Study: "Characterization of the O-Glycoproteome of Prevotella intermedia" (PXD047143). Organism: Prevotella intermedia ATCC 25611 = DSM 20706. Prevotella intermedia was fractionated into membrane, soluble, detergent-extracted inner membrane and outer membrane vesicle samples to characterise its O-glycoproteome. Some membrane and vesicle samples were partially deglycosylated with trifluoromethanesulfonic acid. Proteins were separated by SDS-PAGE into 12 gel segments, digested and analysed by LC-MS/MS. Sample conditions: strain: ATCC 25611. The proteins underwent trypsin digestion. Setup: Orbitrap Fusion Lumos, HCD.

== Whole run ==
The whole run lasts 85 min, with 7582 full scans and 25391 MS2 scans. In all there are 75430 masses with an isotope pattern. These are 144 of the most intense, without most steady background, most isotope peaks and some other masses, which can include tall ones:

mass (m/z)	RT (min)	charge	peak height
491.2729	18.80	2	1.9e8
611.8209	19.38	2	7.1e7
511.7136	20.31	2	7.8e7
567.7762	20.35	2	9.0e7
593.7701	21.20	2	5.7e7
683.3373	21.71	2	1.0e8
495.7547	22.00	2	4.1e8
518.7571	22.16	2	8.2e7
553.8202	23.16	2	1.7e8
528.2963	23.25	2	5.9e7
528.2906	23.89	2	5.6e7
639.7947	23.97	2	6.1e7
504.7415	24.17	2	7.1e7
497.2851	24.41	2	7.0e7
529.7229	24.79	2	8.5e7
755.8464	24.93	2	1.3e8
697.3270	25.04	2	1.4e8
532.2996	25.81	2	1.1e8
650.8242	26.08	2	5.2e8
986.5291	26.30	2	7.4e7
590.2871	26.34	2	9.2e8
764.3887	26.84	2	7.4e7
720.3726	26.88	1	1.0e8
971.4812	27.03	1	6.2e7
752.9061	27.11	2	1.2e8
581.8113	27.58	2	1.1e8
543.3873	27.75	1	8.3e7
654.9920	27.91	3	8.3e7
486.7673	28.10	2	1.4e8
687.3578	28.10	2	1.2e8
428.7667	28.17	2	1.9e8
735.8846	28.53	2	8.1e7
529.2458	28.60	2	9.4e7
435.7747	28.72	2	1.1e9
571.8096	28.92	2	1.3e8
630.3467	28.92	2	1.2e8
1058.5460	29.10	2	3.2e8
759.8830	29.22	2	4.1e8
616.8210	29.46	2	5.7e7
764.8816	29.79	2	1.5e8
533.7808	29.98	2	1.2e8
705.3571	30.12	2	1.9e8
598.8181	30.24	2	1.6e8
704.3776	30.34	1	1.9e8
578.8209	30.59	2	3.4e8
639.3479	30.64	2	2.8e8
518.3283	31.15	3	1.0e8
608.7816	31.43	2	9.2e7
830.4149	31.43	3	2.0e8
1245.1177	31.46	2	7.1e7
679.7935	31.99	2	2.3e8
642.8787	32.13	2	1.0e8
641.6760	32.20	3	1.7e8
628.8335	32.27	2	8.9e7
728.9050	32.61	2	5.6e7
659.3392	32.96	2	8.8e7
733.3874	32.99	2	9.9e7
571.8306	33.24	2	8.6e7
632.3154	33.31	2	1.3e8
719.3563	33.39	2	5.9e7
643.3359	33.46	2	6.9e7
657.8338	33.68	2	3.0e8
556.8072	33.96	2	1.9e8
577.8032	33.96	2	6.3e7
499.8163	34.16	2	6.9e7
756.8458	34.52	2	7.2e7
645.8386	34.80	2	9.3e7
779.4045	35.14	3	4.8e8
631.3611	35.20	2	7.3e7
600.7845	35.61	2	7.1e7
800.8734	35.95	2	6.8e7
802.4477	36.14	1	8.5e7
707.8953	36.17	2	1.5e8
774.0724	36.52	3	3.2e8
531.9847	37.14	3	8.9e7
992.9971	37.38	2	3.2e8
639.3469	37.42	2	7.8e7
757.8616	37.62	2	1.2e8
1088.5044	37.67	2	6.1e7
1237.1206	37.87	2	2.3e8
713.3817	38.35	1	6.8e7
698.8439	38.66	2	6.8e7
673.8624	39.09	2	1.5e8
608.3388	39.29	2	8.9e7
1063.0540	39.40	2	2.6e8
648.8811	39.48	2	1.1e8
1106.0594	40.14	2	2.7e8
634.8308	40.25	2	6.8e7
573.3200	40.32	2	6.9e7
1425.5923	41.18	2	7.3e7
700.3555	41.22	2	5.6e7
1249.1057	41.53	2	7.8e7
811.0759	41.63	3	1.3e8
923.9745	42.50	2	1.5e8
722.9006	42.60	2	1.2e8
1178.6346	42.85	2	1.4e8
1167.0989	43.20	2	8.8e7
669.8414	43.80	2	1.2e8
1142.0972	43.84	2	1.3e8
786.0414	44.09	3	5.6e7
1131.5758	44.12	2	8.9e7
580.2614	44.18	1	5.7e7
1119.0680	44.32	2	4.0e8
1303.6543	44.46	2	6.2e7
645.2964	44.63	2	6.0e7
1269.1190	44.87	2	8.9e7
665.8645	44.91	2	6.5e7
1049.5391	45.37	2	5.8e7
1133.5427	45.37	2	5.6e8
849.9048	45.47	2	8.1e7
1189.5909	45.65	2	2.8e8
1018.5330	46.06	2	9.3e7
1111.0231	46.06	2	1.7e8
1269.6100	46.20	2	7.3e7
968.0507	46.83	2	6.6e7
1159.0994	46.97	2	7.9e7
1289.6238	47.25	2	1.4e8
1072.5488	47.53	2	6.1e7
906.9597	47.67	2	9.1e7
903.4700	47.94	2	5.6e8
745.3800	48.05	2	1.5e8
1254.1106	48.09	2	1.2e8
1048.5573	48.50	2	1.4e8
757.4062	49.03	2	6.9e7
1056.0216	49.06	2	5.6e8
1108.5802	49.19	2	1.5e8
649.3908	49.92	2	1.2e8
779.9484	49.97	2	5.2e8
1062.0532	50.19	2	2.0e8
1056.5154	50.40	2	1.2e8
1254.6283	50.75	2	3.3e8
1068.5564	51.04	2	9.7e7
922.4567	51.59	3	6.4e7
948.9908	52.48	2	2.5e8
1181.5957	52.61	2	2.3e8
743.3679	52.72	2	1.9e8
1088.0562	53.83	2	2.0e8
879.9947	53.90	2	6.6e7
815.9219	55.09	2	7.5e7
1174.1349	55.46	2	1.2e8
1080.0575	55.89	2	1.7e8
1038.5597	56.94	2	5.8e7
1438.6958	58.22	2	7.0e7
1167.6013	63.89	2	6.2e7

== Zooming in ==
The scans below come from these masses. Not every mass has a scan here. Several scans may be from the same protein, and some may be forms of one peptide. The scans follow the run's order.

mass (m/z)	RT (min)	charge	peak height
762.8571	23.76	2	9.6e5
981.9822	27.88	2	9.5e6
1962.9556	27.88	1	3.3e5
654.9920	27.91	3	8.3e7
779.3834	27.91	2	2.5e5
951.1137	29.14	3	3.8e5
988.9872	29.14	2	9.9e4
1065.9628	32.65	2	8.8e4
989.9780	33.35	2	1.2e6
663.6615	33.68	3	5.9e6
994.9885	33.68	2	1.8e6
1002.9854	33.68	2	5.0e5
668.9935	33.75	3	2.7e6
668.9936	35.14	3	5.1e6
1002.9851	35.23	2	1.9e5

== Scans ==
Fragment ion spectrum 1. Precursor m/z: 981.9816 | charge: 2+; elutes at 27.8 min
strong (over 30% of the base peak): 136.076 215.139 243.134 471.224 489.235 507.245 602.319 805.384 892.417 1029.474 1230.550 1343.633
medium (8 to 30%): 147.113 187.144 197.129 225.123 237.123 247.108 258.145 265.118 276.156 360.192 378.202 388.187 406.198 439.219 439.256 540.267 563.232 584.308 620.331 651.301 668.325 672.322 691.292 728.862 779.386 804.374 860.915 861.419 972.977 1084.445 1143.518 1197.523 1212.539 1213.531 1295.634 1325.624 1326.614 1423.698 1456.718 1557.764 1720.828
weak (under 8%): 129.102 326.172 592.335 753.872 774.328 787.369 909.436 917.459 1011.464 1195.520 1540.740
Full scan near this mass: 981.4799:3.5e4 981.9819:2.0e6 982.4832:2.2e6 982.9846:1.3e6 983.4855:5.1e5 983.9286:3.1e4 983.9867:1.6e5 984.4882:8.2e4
Peptide: ELYTIISNHSHQTYEK
Posterior probability: 0.99
From: ATP-dependent Clp protease proteolytic subunit (clpP, A0A1P8JMP6)
Peak labels: 129.102 y1-H2O, 136.076 immonium Y, 147.113 y1, 215.139 a2, 225.123 b2-H2O, 237.123 int YT-CO, 243.134 b2, 247.108 int YT-H2O, 258.145 y2-H2O, 265.118 int YT, 276.156 y2, 378.202 a3, 388.187 b3-H2O, 406.198 b3, 439.219 y3, 489.235 b4-H2O, 507.245 b4, 540.267 y4, 592.335 a5, 602.319 b5-H2O, 620.331 b5, 651.301 y5-NH3, 668.325 y5, 672.322 y11++, 728.862 y12++, 753.872 b13-H2O++, 779.386 y13++, 787.369 y6-H2O, 805.384 y6, 860.915 y14++, 861.419 y14++ M+1, 892.417 y7, 917.459 y15++, 972.977 parent-H2O++, 1011.464 y8-H2O, 1029.474 y8, 1143.518 y9, 1212.539 y10-H2O, 1213.531 y10-NH3, 1230.550 y10, 1295.634 b11, 1325.624 y11-H2O, 1326.614 y11-NH3, 1343.633 y11, 1423.698 b12, 1456.718 y12, 1540.740 y13-NH3, 1557.764 y13, 1720.828 y14

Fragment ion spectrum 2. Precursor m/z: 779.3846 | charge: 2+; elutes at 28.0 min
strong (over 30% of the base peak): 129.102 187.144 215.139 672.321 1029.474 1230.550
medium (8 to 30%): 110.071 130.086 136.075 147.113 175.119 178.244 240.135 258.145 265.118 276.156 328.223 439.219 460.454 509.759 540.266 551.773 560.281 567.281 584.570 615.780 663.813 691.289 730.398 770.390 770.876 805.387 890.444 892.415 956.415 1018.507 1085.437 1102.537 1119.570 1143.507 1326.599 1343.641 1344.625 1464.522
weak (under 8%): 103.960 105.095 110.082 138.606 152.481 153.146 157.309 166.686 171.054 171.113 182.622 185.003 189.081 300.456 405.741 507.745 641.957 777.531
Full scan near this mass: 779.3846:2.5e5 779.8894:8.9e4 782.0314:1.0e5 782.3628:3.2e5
Relative to scan 1, the neutral mass is about 405.19 Da lighter. The peaks in common include scan 1's y3, y4, y6, y7, y8, y10, y11 and y11++. Shifted by that mass: scan 1's b5 to 215.139 (b2 here), b11 to 890.444 (b8 here), b12 to 1018.507 (b9 here).
Peptide: TIISNHSHQTYEK
Posterior probability: 0.99
From: ATP-dependent Clp protease proteolytic subunit (clpP, A0A1P8JMP6)
Peak labels: 110.071 immonium H, 129.102 y1-H2O, 130.086 y1-NH3, 136.075 immonium Y, 147.113 y1, 187.144 a2, 215.139 b2, 258.145 y2-H2O, 265.118 int TY, 276.156 y2, 328.223 b3, 439.219 y3, 509.759 b9++, 540.266 y4, 551.773 b10-NH3++, 560.281 b10++, 615.780 y10++, 663.813 y11-NH3++, 672.321 y11++, 770.876 parent-NH3++, 805.387 y6, 890.444 b8, 892.415 y7, 1018.507 b9, 1029.474 y8, 1102.537 b10-NH3, 1230.550 y10, 1326.599 y11-NH3, 1343.641 y11

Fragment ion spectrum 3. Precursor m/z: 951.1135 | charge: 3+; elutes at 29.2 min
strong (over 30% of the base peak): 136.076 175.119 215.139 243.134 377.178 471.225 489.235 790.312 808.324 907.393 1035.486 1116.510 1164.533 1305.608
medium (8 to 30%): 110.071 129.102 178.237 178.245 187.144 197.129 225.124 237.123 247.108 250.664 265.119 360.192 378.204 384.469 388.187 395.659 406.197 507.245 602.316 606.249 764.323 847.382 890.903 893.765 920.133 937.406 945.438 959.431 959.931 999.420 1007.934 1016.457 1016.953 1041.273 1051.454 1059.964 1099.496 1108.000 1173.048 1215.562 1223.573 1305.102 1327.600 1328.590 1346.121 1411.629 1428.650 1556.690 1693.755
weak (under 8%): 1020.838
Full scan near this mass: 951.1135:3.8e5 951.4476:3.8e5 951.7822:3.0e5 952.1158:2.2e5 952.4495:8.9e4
Relative to scan 1, the neutral mass is about 888.37 Da heavier. Recurring here: that scan's b2, b3 and b4. Shifted by that mass: that scan's y1 to 1035.486 (y8 here), y2 to 1164.533 (y9 here), y3 to 1327.600 (y10 here), y4 to 1428.650 (y11 here), y5 to 1556.690 (y12 here).
Peptide: ELYTIISNHSHQTYEKVW[+15.9949]NDSDR
Posterior probability: 0.90
From: ATP-dependent Clp protease proteolytic subunit (clpP, A0A1P8JMP6)
Peak labels: 110.071 immonium H, 136.076 immonium Y, 175.119 y1, 215.139 a2, 225.124 b2-H2O, 237.123 int YT-CO, 243.134 b2, 247.108 int YT-H2O, 265.119 int YT, 377.178 y3, 378.204 a3, 388.187 b3-H2O, 395.659 y6-H2O++, 406.197 b3, 489.235 b4-H2O, 507.245 b4, 602.316 b5-H2O, 606.249 y5, 790.312 y6-H2O, 808.324 y6, 847.382 y13++, 890.903 y14++, 907.393 y7, 945.438 parent-NH3+++, 959.431 y15++, 959.931 y15++ M+1, 1007.934 y16-NH3++, 1016.457 y16++, 1016.953 y16++ M+1, 1035.486 y8, 1051.454 y17-NH3++, 1059.964 y17++, 1108.000 y18-NH3++, 1116.510 y18++, 1164.533 y9, 1173.048 y19++, 1223.573 y20++, 1305.102 y21++, 1305.608 y21++ M+1, 1327.600 y10, 1428.650 y11, 1556.690 y12, 1693.755 y13

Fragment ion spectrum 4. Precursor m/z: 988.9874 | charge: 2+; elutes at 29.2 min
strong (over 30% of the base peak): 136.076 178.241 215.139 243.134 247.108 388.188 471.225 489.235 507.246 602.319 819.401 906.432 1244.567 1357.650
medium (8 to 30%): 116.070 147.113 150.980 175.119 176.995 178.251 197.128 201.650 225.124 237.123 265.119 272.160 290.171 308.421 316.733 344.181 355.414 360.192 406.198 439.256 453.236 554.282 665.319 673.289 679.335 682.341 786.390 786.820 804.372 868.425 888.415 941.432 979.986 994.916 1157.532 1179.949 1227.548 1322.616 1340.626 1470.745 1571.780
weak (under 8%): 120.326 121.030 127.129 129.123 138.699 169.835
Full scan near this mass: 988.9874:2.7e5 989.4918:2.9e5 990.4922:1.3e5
Compared with scan 1, this peptide measures about 14.01 Da heavier. Shared peaks include that scan's b2, b3, b4 and y1. Shifted by that mass: scan 1's y2 to 290.171, y3 to 453.236, y4 to 554.282, y5 to 682.341, y6 to 819.401.
Peptide: ELYTIISNHSHQTYE[+14.0157]K
Posterior probability: 0.90
From: ATP-dependent Clp protease proteolytic subunit (clpP, A0A1P8JMP6)
Peak labels: 136.076 immonium Y, 147.113 y1, 215.139 a2, 225.124 b2-H2O, 237.123 int YT-CO, 243.134 b2, 247.108 int YT-H2O, 265.119 int YT, 272.160 y2-H2O, 290.171 y2, 388.188 b3-H2O, 406.198 b3, 453.236 y3, 489.235 b4-H2O, 507.246 b4, 554.282 y4, 602.319 b5-H2O, 665.319 y5-NH3, 679.335 y11++, 682.341 y5, 786.390 y13++, 819.401 y6, 888.415 y7-H2O, 906.432 y7, 979.986 parent-H2O++, 1157.532 y9, 1227.548 y10-NH3, 1244.567 y10, 1340.626 y11-NH3, 1357.650 y11, 1470.745 y12, 1571.780 y13

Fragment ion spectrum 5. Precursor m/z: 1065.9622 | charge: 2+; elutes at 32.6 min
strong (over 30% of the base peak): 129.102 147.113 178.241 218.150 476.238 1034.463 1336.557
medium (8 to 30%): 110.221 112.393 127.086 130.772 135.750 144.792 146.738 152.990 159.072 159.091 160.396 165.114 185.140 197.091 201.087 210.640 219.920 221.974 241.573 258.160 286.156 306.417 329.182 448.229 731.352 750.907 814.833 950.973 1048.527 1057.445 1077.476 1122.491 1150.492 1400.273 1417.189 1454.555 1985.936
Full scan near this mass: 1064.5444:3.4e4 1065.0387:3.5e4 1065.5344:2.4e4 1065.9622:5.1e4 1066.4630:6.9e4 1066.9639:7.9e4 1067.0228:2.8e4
Peptide: VWNDSDRNYWM[+15.9949]TAEEAK
Posterior probability: 0.90
From: ATP-dependent Clp protease proteolytic subunit (clpP, A0A1P8JMP6)
Peak labels: 129.102 y1-H2O, 147.113 y1, 159.091 immonium W, 218.150 y2, 258.160 a2, 286.156 b2, 329.182 y3-H2O, 476.238 y4, 731.352 y7-CH4SO, 1057.445 parent-NH3++, 1122.491 a9, 1150.492 b9, 1336.557 b10

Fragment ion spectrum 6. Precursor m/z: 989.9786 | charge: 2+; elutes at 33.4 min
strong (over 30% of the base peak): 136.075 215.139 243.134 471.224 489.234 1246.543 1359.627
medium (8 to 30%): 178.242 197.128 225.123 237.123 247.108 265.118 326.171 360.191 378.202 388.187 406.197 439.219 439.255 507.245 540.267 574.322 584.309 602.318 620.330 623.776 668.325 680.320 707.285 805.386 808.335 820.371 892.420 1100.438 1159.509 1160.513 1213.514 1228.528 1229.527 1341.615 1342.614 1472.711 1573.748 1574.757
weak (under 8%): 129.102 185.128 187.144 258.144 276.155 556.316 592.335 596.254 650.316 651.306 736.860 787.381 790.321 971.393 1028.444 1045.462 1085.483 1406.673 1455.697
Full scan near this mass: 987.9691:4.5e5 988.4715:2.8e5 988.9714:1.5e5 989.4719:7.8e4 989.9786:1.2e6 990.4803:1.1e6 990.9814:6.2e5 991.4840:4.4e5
Relative to scan 1, this peptide measures about 15.99 Da heavier. Shared peaks include scan 1's b4, b5, y2, y3, y4, y5, y6 and y7. Shifted by that mass, divided by the ion's charge: that scan's y8 to 1045.462, y9 to 1159.509, y10 to 1246.543, y11 to 1359.627, y11++ to 680.320.
Peptide: ELYTIISNH[+15.9949]SHQTYEK
Posterior probability: 0.90
From: ATP-dependent Clp protease proteolytic subunit (clpP, A0A1P8JMP6)
Peak labels: 129.102 y1-H2O, 136.075 immonium Y, 215.139 a2, 225.123 b2-H2O, 237.123 int YT-CO, 243.134 b2, 247.108 int YT-H2O, 258.144 y2-H2O, 265.118 int YT, 276.155 y2, 378.202 a3, 388.187 b3-H2O, 406.197 b3, 439.219 y3, 489.234 b4-H2O, 507.245 b4, 540.267 y4, 592.335 a5, 602.318 b5-H2O, 620.330 b5, 623.776 y10++, 650.316 y5-H2O, 668.325 y5, 680.320 y11++, 736.860 y12++, 787.381 y13++, 805.386 y6, 892.420 y7, 1028.444 y8-NH3, 1045.462 y8, 1159.509 y9, 1160.513 y9 M+1, 1228.528 y10-H2O, 1229.527 y10-NH3, 1246.543 y10, 1341.615 y11-H2O, 1359.627 y11, 1455.697 y12-NH3, 1472.711 y12, 1573.748 y13, 1574.757 y13 M+1

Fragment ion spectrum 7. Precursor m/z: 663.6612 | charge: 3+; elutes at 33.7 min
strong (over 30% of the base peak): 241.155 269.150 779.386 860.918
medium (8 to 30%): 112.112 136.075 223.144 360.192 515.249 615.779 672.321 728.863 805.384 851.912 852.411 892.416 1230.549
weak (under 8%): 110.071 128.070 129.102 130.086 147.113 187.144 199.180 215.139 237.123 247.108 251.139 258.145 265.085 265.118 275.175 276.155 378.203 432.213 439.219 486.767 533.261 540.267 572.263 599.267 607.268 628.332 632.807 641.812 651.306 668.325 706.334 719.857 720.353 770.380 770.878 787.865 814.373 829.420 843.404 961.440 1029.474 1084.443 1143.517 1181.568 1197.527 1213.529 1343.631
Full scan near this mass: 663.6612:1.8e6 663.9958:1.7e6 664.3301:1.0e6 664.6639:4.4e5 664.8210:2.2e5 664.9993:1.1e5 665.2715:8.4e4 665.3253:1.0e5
Compared with scan 1, this peptide measures about 26.01 Da heavier. Shared peaks include that scan's y8, y9, y10, y11, y11++, y12++, y13++ and y14++. Shifted by that mass: scan 1's b2 to 269.150, b3 to 432.213, b4 to 533.261.
Peptide: [+26.0157]-ELYTIISNHSHQTYEK
Posterior probability: 0.85
Other possibilities: anything else (prob. 0.15)
From: ATP-dependent Clp protease proteolytic subunit (clpP, A0A1P8JMP6)
Peak labels: 110.071 immonium H, 128.070 a1, 129.102 y1-H2O, 130.086 y1-NH3, 136.075 immonium Y, 147.113 y1, 187.144 int TI-CO, 215.139 int TI, 237.123 int YT-CO, 241.155 a2, 247.108 int YT-H2O, 251.139 b2-H2O, 258.145 y2-H2O, 265.118 int YT, 269.150 b2, 276.155 y2, 360.192 int LYT-H2O, 378.203 int LYT, 432.213 b3, 439.219 y3, 533.261 b4, 540.267 y4, 572.263 y9++, 607.268 y10-NH3++, 615.779 y10++, 628.332 b5-H2O, 668.325 y5, 672.321 y11++, 719.857 y12-H2O++, 720.353 y12-NH3++, 728.863 y12++, 770.380 y13-H2O++, 770.878 y13-NH3++, 779.386 y13++, 805.384 y6, 851.912 y14-H2O++, 852.411 y14-NH3++, 860.918 y14++, 892.416 y7, 1029.474 y8, 1143.517 y9, 1213.529 y10-NH3, 1230.549 y10, 1343.631 y11

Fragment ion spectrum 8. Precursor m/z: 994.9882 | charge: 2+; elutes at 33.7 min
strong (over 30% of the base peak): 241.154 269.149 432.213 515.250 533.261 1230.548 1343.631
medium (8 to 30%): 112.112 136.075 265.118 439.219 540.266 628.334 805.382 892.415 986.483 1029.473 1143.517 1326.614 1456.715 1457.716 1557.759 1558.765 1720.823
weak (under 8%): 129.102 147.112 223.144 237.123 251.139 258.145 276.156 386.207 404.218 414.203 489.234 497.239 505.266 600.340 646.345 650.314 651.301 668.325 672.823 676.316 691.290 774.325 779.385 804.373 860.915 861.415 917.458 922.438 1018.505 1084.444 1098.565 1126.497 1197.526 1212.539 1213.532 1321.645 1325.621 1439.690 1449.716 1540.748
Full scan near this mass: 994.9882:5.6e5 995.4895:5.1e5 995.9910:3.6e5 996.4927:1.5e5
Same neutral mass as scan 7, in a different charge state and at about the same time. Recurring here: scan 7's y6, y7, y8, y9, y10, y11, y13++ and y14++.
Peptide: [+26.0157]-ELYTIISNHSHQTYEK
Posterior probability: 0.90
From: ATP-dependent Clp protease proteolytic subunit (clpP, A0A1P8JMP6)
Peak labels: 129.102 y1-H2O, 136.075 immonium Y, 147.112 y1, 237.123 int YT-CO, 241.154 a2, 251.139 b2-H2O, 258.145 y2-H2O, 265.118 int YT, 269.149 b2, 276.156 y2, 404.218 a3, 414.203 b3-H2O, 432.213 b3, 439.219 y3, 505.266 a4, 533.261 b4, 540.266 y4, 628.334 b5-H2O, 646.345 b5, 650.314 y5-H2O, 651.301 y5-NH3, 668.325 y5, 779.385 y13++, 805.382 y6, 860.915 y14++, 861.415 y14++ M+1, 892.415 y7, 917.458 y15++, 986.483 parent-NH3++, 1029.473 y8, 1126.497 y9-NH3, 1143.517 y9, 1212.539 y10-H2O, 1213.532 y10-NH3, 1230.548 y10, 1321.645 b11, 1325.621 y11-H2O, 1326.614 y11-NH3, 1343.631 y11, 1439.690 y12-NH3, 1449.716 b12, 1456.715 y12, 1457.716 y12 M+1, 1540.748 y13-NH3, 1557.759 y13, 1558.765 y13 M+1, 1720.823 y14

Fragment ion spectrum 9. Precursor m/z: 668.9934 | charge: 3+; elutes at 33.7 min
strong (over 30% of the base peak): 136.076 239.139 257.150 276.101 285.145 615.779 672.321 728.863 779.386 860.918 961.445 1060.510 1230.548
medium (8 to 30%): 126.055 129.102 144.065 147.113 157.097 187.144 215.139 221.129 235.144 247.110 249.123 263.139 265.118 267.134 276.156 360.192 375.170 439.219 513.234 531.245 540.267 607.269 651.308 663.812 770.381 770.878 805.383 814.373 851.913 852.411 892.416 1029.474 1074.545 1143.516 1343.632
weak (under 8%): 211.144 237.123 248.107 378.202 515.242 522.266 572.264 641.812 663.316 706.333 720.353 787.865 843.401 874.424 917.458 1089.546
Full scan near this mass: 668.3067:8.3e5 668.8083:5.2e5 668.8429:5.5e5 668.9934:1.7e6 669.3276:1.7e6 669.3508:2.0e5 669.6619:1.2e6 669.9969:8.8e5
Against scan 1, the neutral mass is about 42.01 Da heavier. Shared peaks include that scan's y9, y10, y11, y11++, y12++, y13++, y14++ and y15++. Shifted by that mass: that scan's b2 to 285.145.
Peptide: [+42.0106]-ELYTIISNHSHQTYEK
Posterior probability: 0.70
Other possibilities: anything else (prob. 0.30)
From: ATP-dependent Clp protease proteolytic subunit (clpP, A0A1P8JMP6), if the peptide is right
Peak labels: 129.102 y1-H2O, 136.076 immonium Y, 144.065 a1, 147.113 y1, 187.144 int TI-CO, 215.139 int TI, 237.123 int YT-CO, 257.150 a2, 265.118 int YT, 267.134 b2-H2O, 276.156 y2, 285.145 b2, 360.192 int LYT-H2O, 378.202 int LYT, 439.219 y3, 515.242 y8++, 531.245 b4-H2O, 540.267 y4, 572.264 y9++, 607.269 y10-NH3++, 615.779 y10++, 663.316 parent-NH3+++, 663.812 y11-NH3++, 672.321 y11++, 720.353 y12-NH3++, 728.863 y12++, 770.381 y13-H2O++, 770.878 y13-NH3++, 779.386 y13++, 805.383 y6, 851.913 y14-H2O++, 852.411 y14-NH3++, 860.918 y14++, 892.416 y7, 917.458 y15++, 1029.474 y8, 1143.516 y9, 1230.548 y10, 1343.632 y11

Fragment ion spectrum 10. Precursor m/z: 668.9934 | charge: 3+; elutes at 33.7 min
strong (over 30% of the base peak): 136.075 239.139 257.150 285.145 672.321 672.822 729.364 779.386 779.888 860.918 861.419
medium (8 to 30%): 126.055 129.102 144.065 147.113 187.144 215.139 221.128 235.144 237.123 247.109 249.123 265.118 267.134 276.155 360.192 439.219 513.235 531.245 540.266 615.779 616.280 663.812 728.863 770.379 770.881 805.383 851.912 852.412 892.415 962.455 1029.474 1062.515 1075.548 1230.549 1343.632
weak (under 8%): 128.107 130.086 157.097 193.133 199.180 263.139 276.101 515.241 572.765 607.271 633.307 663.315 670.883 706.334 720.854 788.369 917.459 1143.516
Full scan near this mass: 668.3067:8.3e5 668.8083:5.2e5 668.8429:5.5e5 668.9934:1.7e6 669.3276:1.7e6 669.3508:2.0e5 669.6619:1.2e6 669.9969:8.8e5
Relative to scan 1, the neutral mass is about 42.01 Da heavier. Recurring here: scan 1's y9, y10, y11, y11++, y12++, y13++, y14++ and y15++. Moved by the same mass: that scan's b2 to 285.145.
Peptide: [+42.0106]-ELYTIISNHSHQTYEK
Posterior probability: 0.75
Other possibilities: anything else (prob. 0.25)
From: ATP-dependent Clp protease proteolytic subunit (clpP, A0A1P8JMP6), if the peptide is right
Peak labels: 129.102 y1-H2O, 130.086 y1-NH3, 136.075 immonium Y, 144.065 a1, 147.113 y1, 187.144 int TI-CO, 215.139 int TI, 237.123 int YT-CO, 247.109 int YT-H2O, 257.150 a2, 265.118 int YT, 267.134 b2-H2O, 276.155 y2, 285.145 b2, 439.219 y3, 515.241 y8++, 531.245 b4-H2O, 540.266 y4, 607.271 y10-NH3++, 615.779 y10++, 616.280 y10++ M+1, 663.315 parent-NH3+++, 663.812 y11-NH3++, 672.321 y11++, 672.822 y11++ M+1, 728.863 y12++, 729.364 y12++ M+1, 770.379 y13-H2O++, 770.881 y13-H2O++ M+1, 779.386 y13++, 779.888 y13++ M+1, 805.383 y6, 851.912 y14-H2O++, 852.412 y14-NH3++, 860.918 y14++, 861.419 y14++ M+1, 892.415 y7, 917.459 y15++, 1029.474 y8, 1143.516 y9, 1230.549 y10, 1343.632 y11

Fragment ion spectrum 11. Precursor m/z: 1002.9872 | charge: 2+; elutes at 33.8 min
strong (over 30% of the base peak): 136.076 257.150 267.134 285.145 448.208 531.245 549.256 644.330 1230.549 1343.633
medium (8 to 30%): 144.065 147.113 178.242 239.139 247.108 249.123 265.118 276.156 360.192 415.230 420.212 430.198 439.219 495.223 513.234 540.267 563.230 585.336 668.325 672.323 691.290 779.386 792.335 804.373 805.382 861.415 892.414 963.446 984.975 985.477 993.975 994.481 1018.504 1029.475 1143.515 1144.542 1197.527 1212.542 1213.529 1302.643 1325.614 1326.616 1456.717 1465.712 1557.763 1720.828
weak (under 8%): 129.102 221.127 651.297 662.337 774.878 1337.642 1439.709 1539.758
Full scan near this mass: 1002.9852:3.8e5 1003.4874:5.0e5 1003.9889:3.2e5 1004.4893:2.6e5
Relative to scan 1, this peptide measures about 42.01 Da heavier. The peaks in common include scan 1's y9, y10, y11, y11++, y12, y13, y13++ and y14. Moved by the same mass: that scan's b2 to 285.145, b3 to 448.208, b4 to 549.256, b5 to 662.337, b11 to 1337.642.
Peptide: [+42.0106]-ELYTIISNHSHQTYEK
Posterior probability: 0.85
Other possibilities: anything else (prob. 0.15)
From: ATP-dependent Clp protease proteolytic subunit (clpP, A0A1P8JMP6)
Peak labels: 129.102 y1-H2O, 136.076 immonium Y, 144.065 a1, 147.113 y1, 247.108 int YT-H2O, 257.150 a2, 265.118 int YT, 267.134 b2-H2O, 276.156 y2, 285.145 b2, 420.212 a3, 430.198 b3-H2O, 439.219 y3, 448.208 b3, 531.245 b4-H2O, 540.267 y4, 549.256 b4, 644.330 b5-H2O, 651.297 y5-NH3, 662.337 b5, 668.325 y5, 672.323 y11++, 774.878 b13-H2O++, 779.386 y13++, 805.382 y6, 892.414 y7, 993.975 parent-H2O++, 994.481 parent-NH3++, 1029.475 y8, 1143.515 y9, 1212.542 y10-H2O, 1213.529 y10-NH3, 1230.549 y10, 1325.614 y11-H2O, 1326.616 y11-NH3, 1337.642 b11, 1343.633 y11, 1456.717 y12, 1465.712 b12, 1539.758 y13-H2O, 1557.763 y13, 1720.828 y14

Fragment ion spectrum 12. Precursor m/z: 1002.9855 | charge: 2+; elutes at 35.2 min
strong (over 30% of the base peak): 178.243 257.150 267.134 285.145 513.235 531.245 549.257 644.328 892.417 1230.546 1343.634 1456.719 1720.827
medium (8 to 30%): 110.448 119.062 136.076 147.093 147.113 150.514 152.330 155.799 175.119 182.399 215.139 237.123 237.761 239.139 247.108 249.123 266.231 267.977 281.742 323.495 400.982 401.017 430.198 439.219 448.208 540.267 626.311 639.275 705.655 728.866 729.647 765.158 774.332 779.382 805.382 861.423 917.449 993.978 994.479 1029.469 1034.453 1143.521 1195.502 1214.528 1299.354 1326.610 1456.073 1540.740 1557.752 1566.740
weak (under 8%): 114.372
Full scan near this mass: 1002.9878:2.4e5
The same precursor as scan 11. The peaks in common include scan 11's y8, y9, y10, y11, y12, y13, y13++ and y14.
Peptide: [+42.0106]-ELYTIISNHSHQTYEK
Posterior probability: 0.85
Other possibilities: anything else (prob. 0.15)
From: ATP-dependent Clp protease proteolytic subunit (clpP, A0A1P8JMP6)
Peak labels: 136.076 immonium Y, 147.113 y1, 215.139 int TI, 257.150 a2, 267.134 b2-H2O, 285.145 b2, 430.198 b3-H2O, 439.219 y3, 448.208 b3, 531.245 b4-H2O, 540.267 y4, 549.257 b4, 644.328 b5-H2O, 728.866 y12++, 779.382 y13++, 805.382 y6, 892.417 y7, 917.449 y15++, 993.978 parent-H2O++, 994.479 parent-NH3++, 1029.469 y8, 1143.521 y9, 1230.546 y10, 1326.610 y11-NH3, 1343.634 y11, 1456.719 y12, 1540.740 y13-NH3, 1557.752 y13, 1566.740 b13, 1720.827 y14

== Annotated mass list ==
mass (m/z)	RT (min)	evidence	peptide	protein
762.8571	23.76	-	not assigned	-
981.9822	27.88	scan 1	ELYTIISNHSHQTYEK	clpP
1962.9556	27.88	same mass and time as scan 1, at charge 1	ELYTIISNHSHQTYEK	clpP
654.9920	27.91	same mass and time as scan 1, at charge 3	ELYTIISNHSHQTYEK	clpP
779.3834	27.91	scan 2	TIISNHSHQTYEK	clpP
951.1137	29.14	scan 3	ELYTIISNHSHQTYEKVW[+15.9949]NDSDR	clpP
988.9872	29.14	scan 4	ELYTIISNHSHQTYE[+14.0157]K	clpP
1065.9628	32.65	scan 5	VWNDSDRNYWM[+15.9949]TAEEAK	clpP
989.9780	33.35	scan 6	ELYTIISNH[+15.9949]SHQTYEK	clpP
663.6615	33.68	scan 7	[+26.0157]-ELYTIISNHSHQTYEK	clpP
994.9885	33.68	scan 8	[+26.0157]-ELYTIISNHSHQTYEK	clpP
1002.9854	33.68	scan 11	[+42.0106]-ELYTIISNHSHQTYEK	clpP
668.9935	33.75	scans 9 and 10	[+42.0106]-ELYTIISNHSHQTYEK (uncertain)	clpP, if the peptide is right
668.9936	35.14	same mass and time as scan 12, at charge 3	[+42.0106]-ELYTIISNHSHQTYEK	clpP
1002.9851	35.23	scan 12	[+42.0106]-ELYTIISNHSHQTYEK	clpP

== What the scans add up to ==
- Scans 1, 2, 3, 4, 5, 6, 7, 8, 11 and 12: 4 peptides of ATP-dependent Clp protease proteolytic subunit (clpP, A0A1P8JMP6). These scans cover residues 176-208 of its 221 residues. Scans 9 and 10 may belong here too.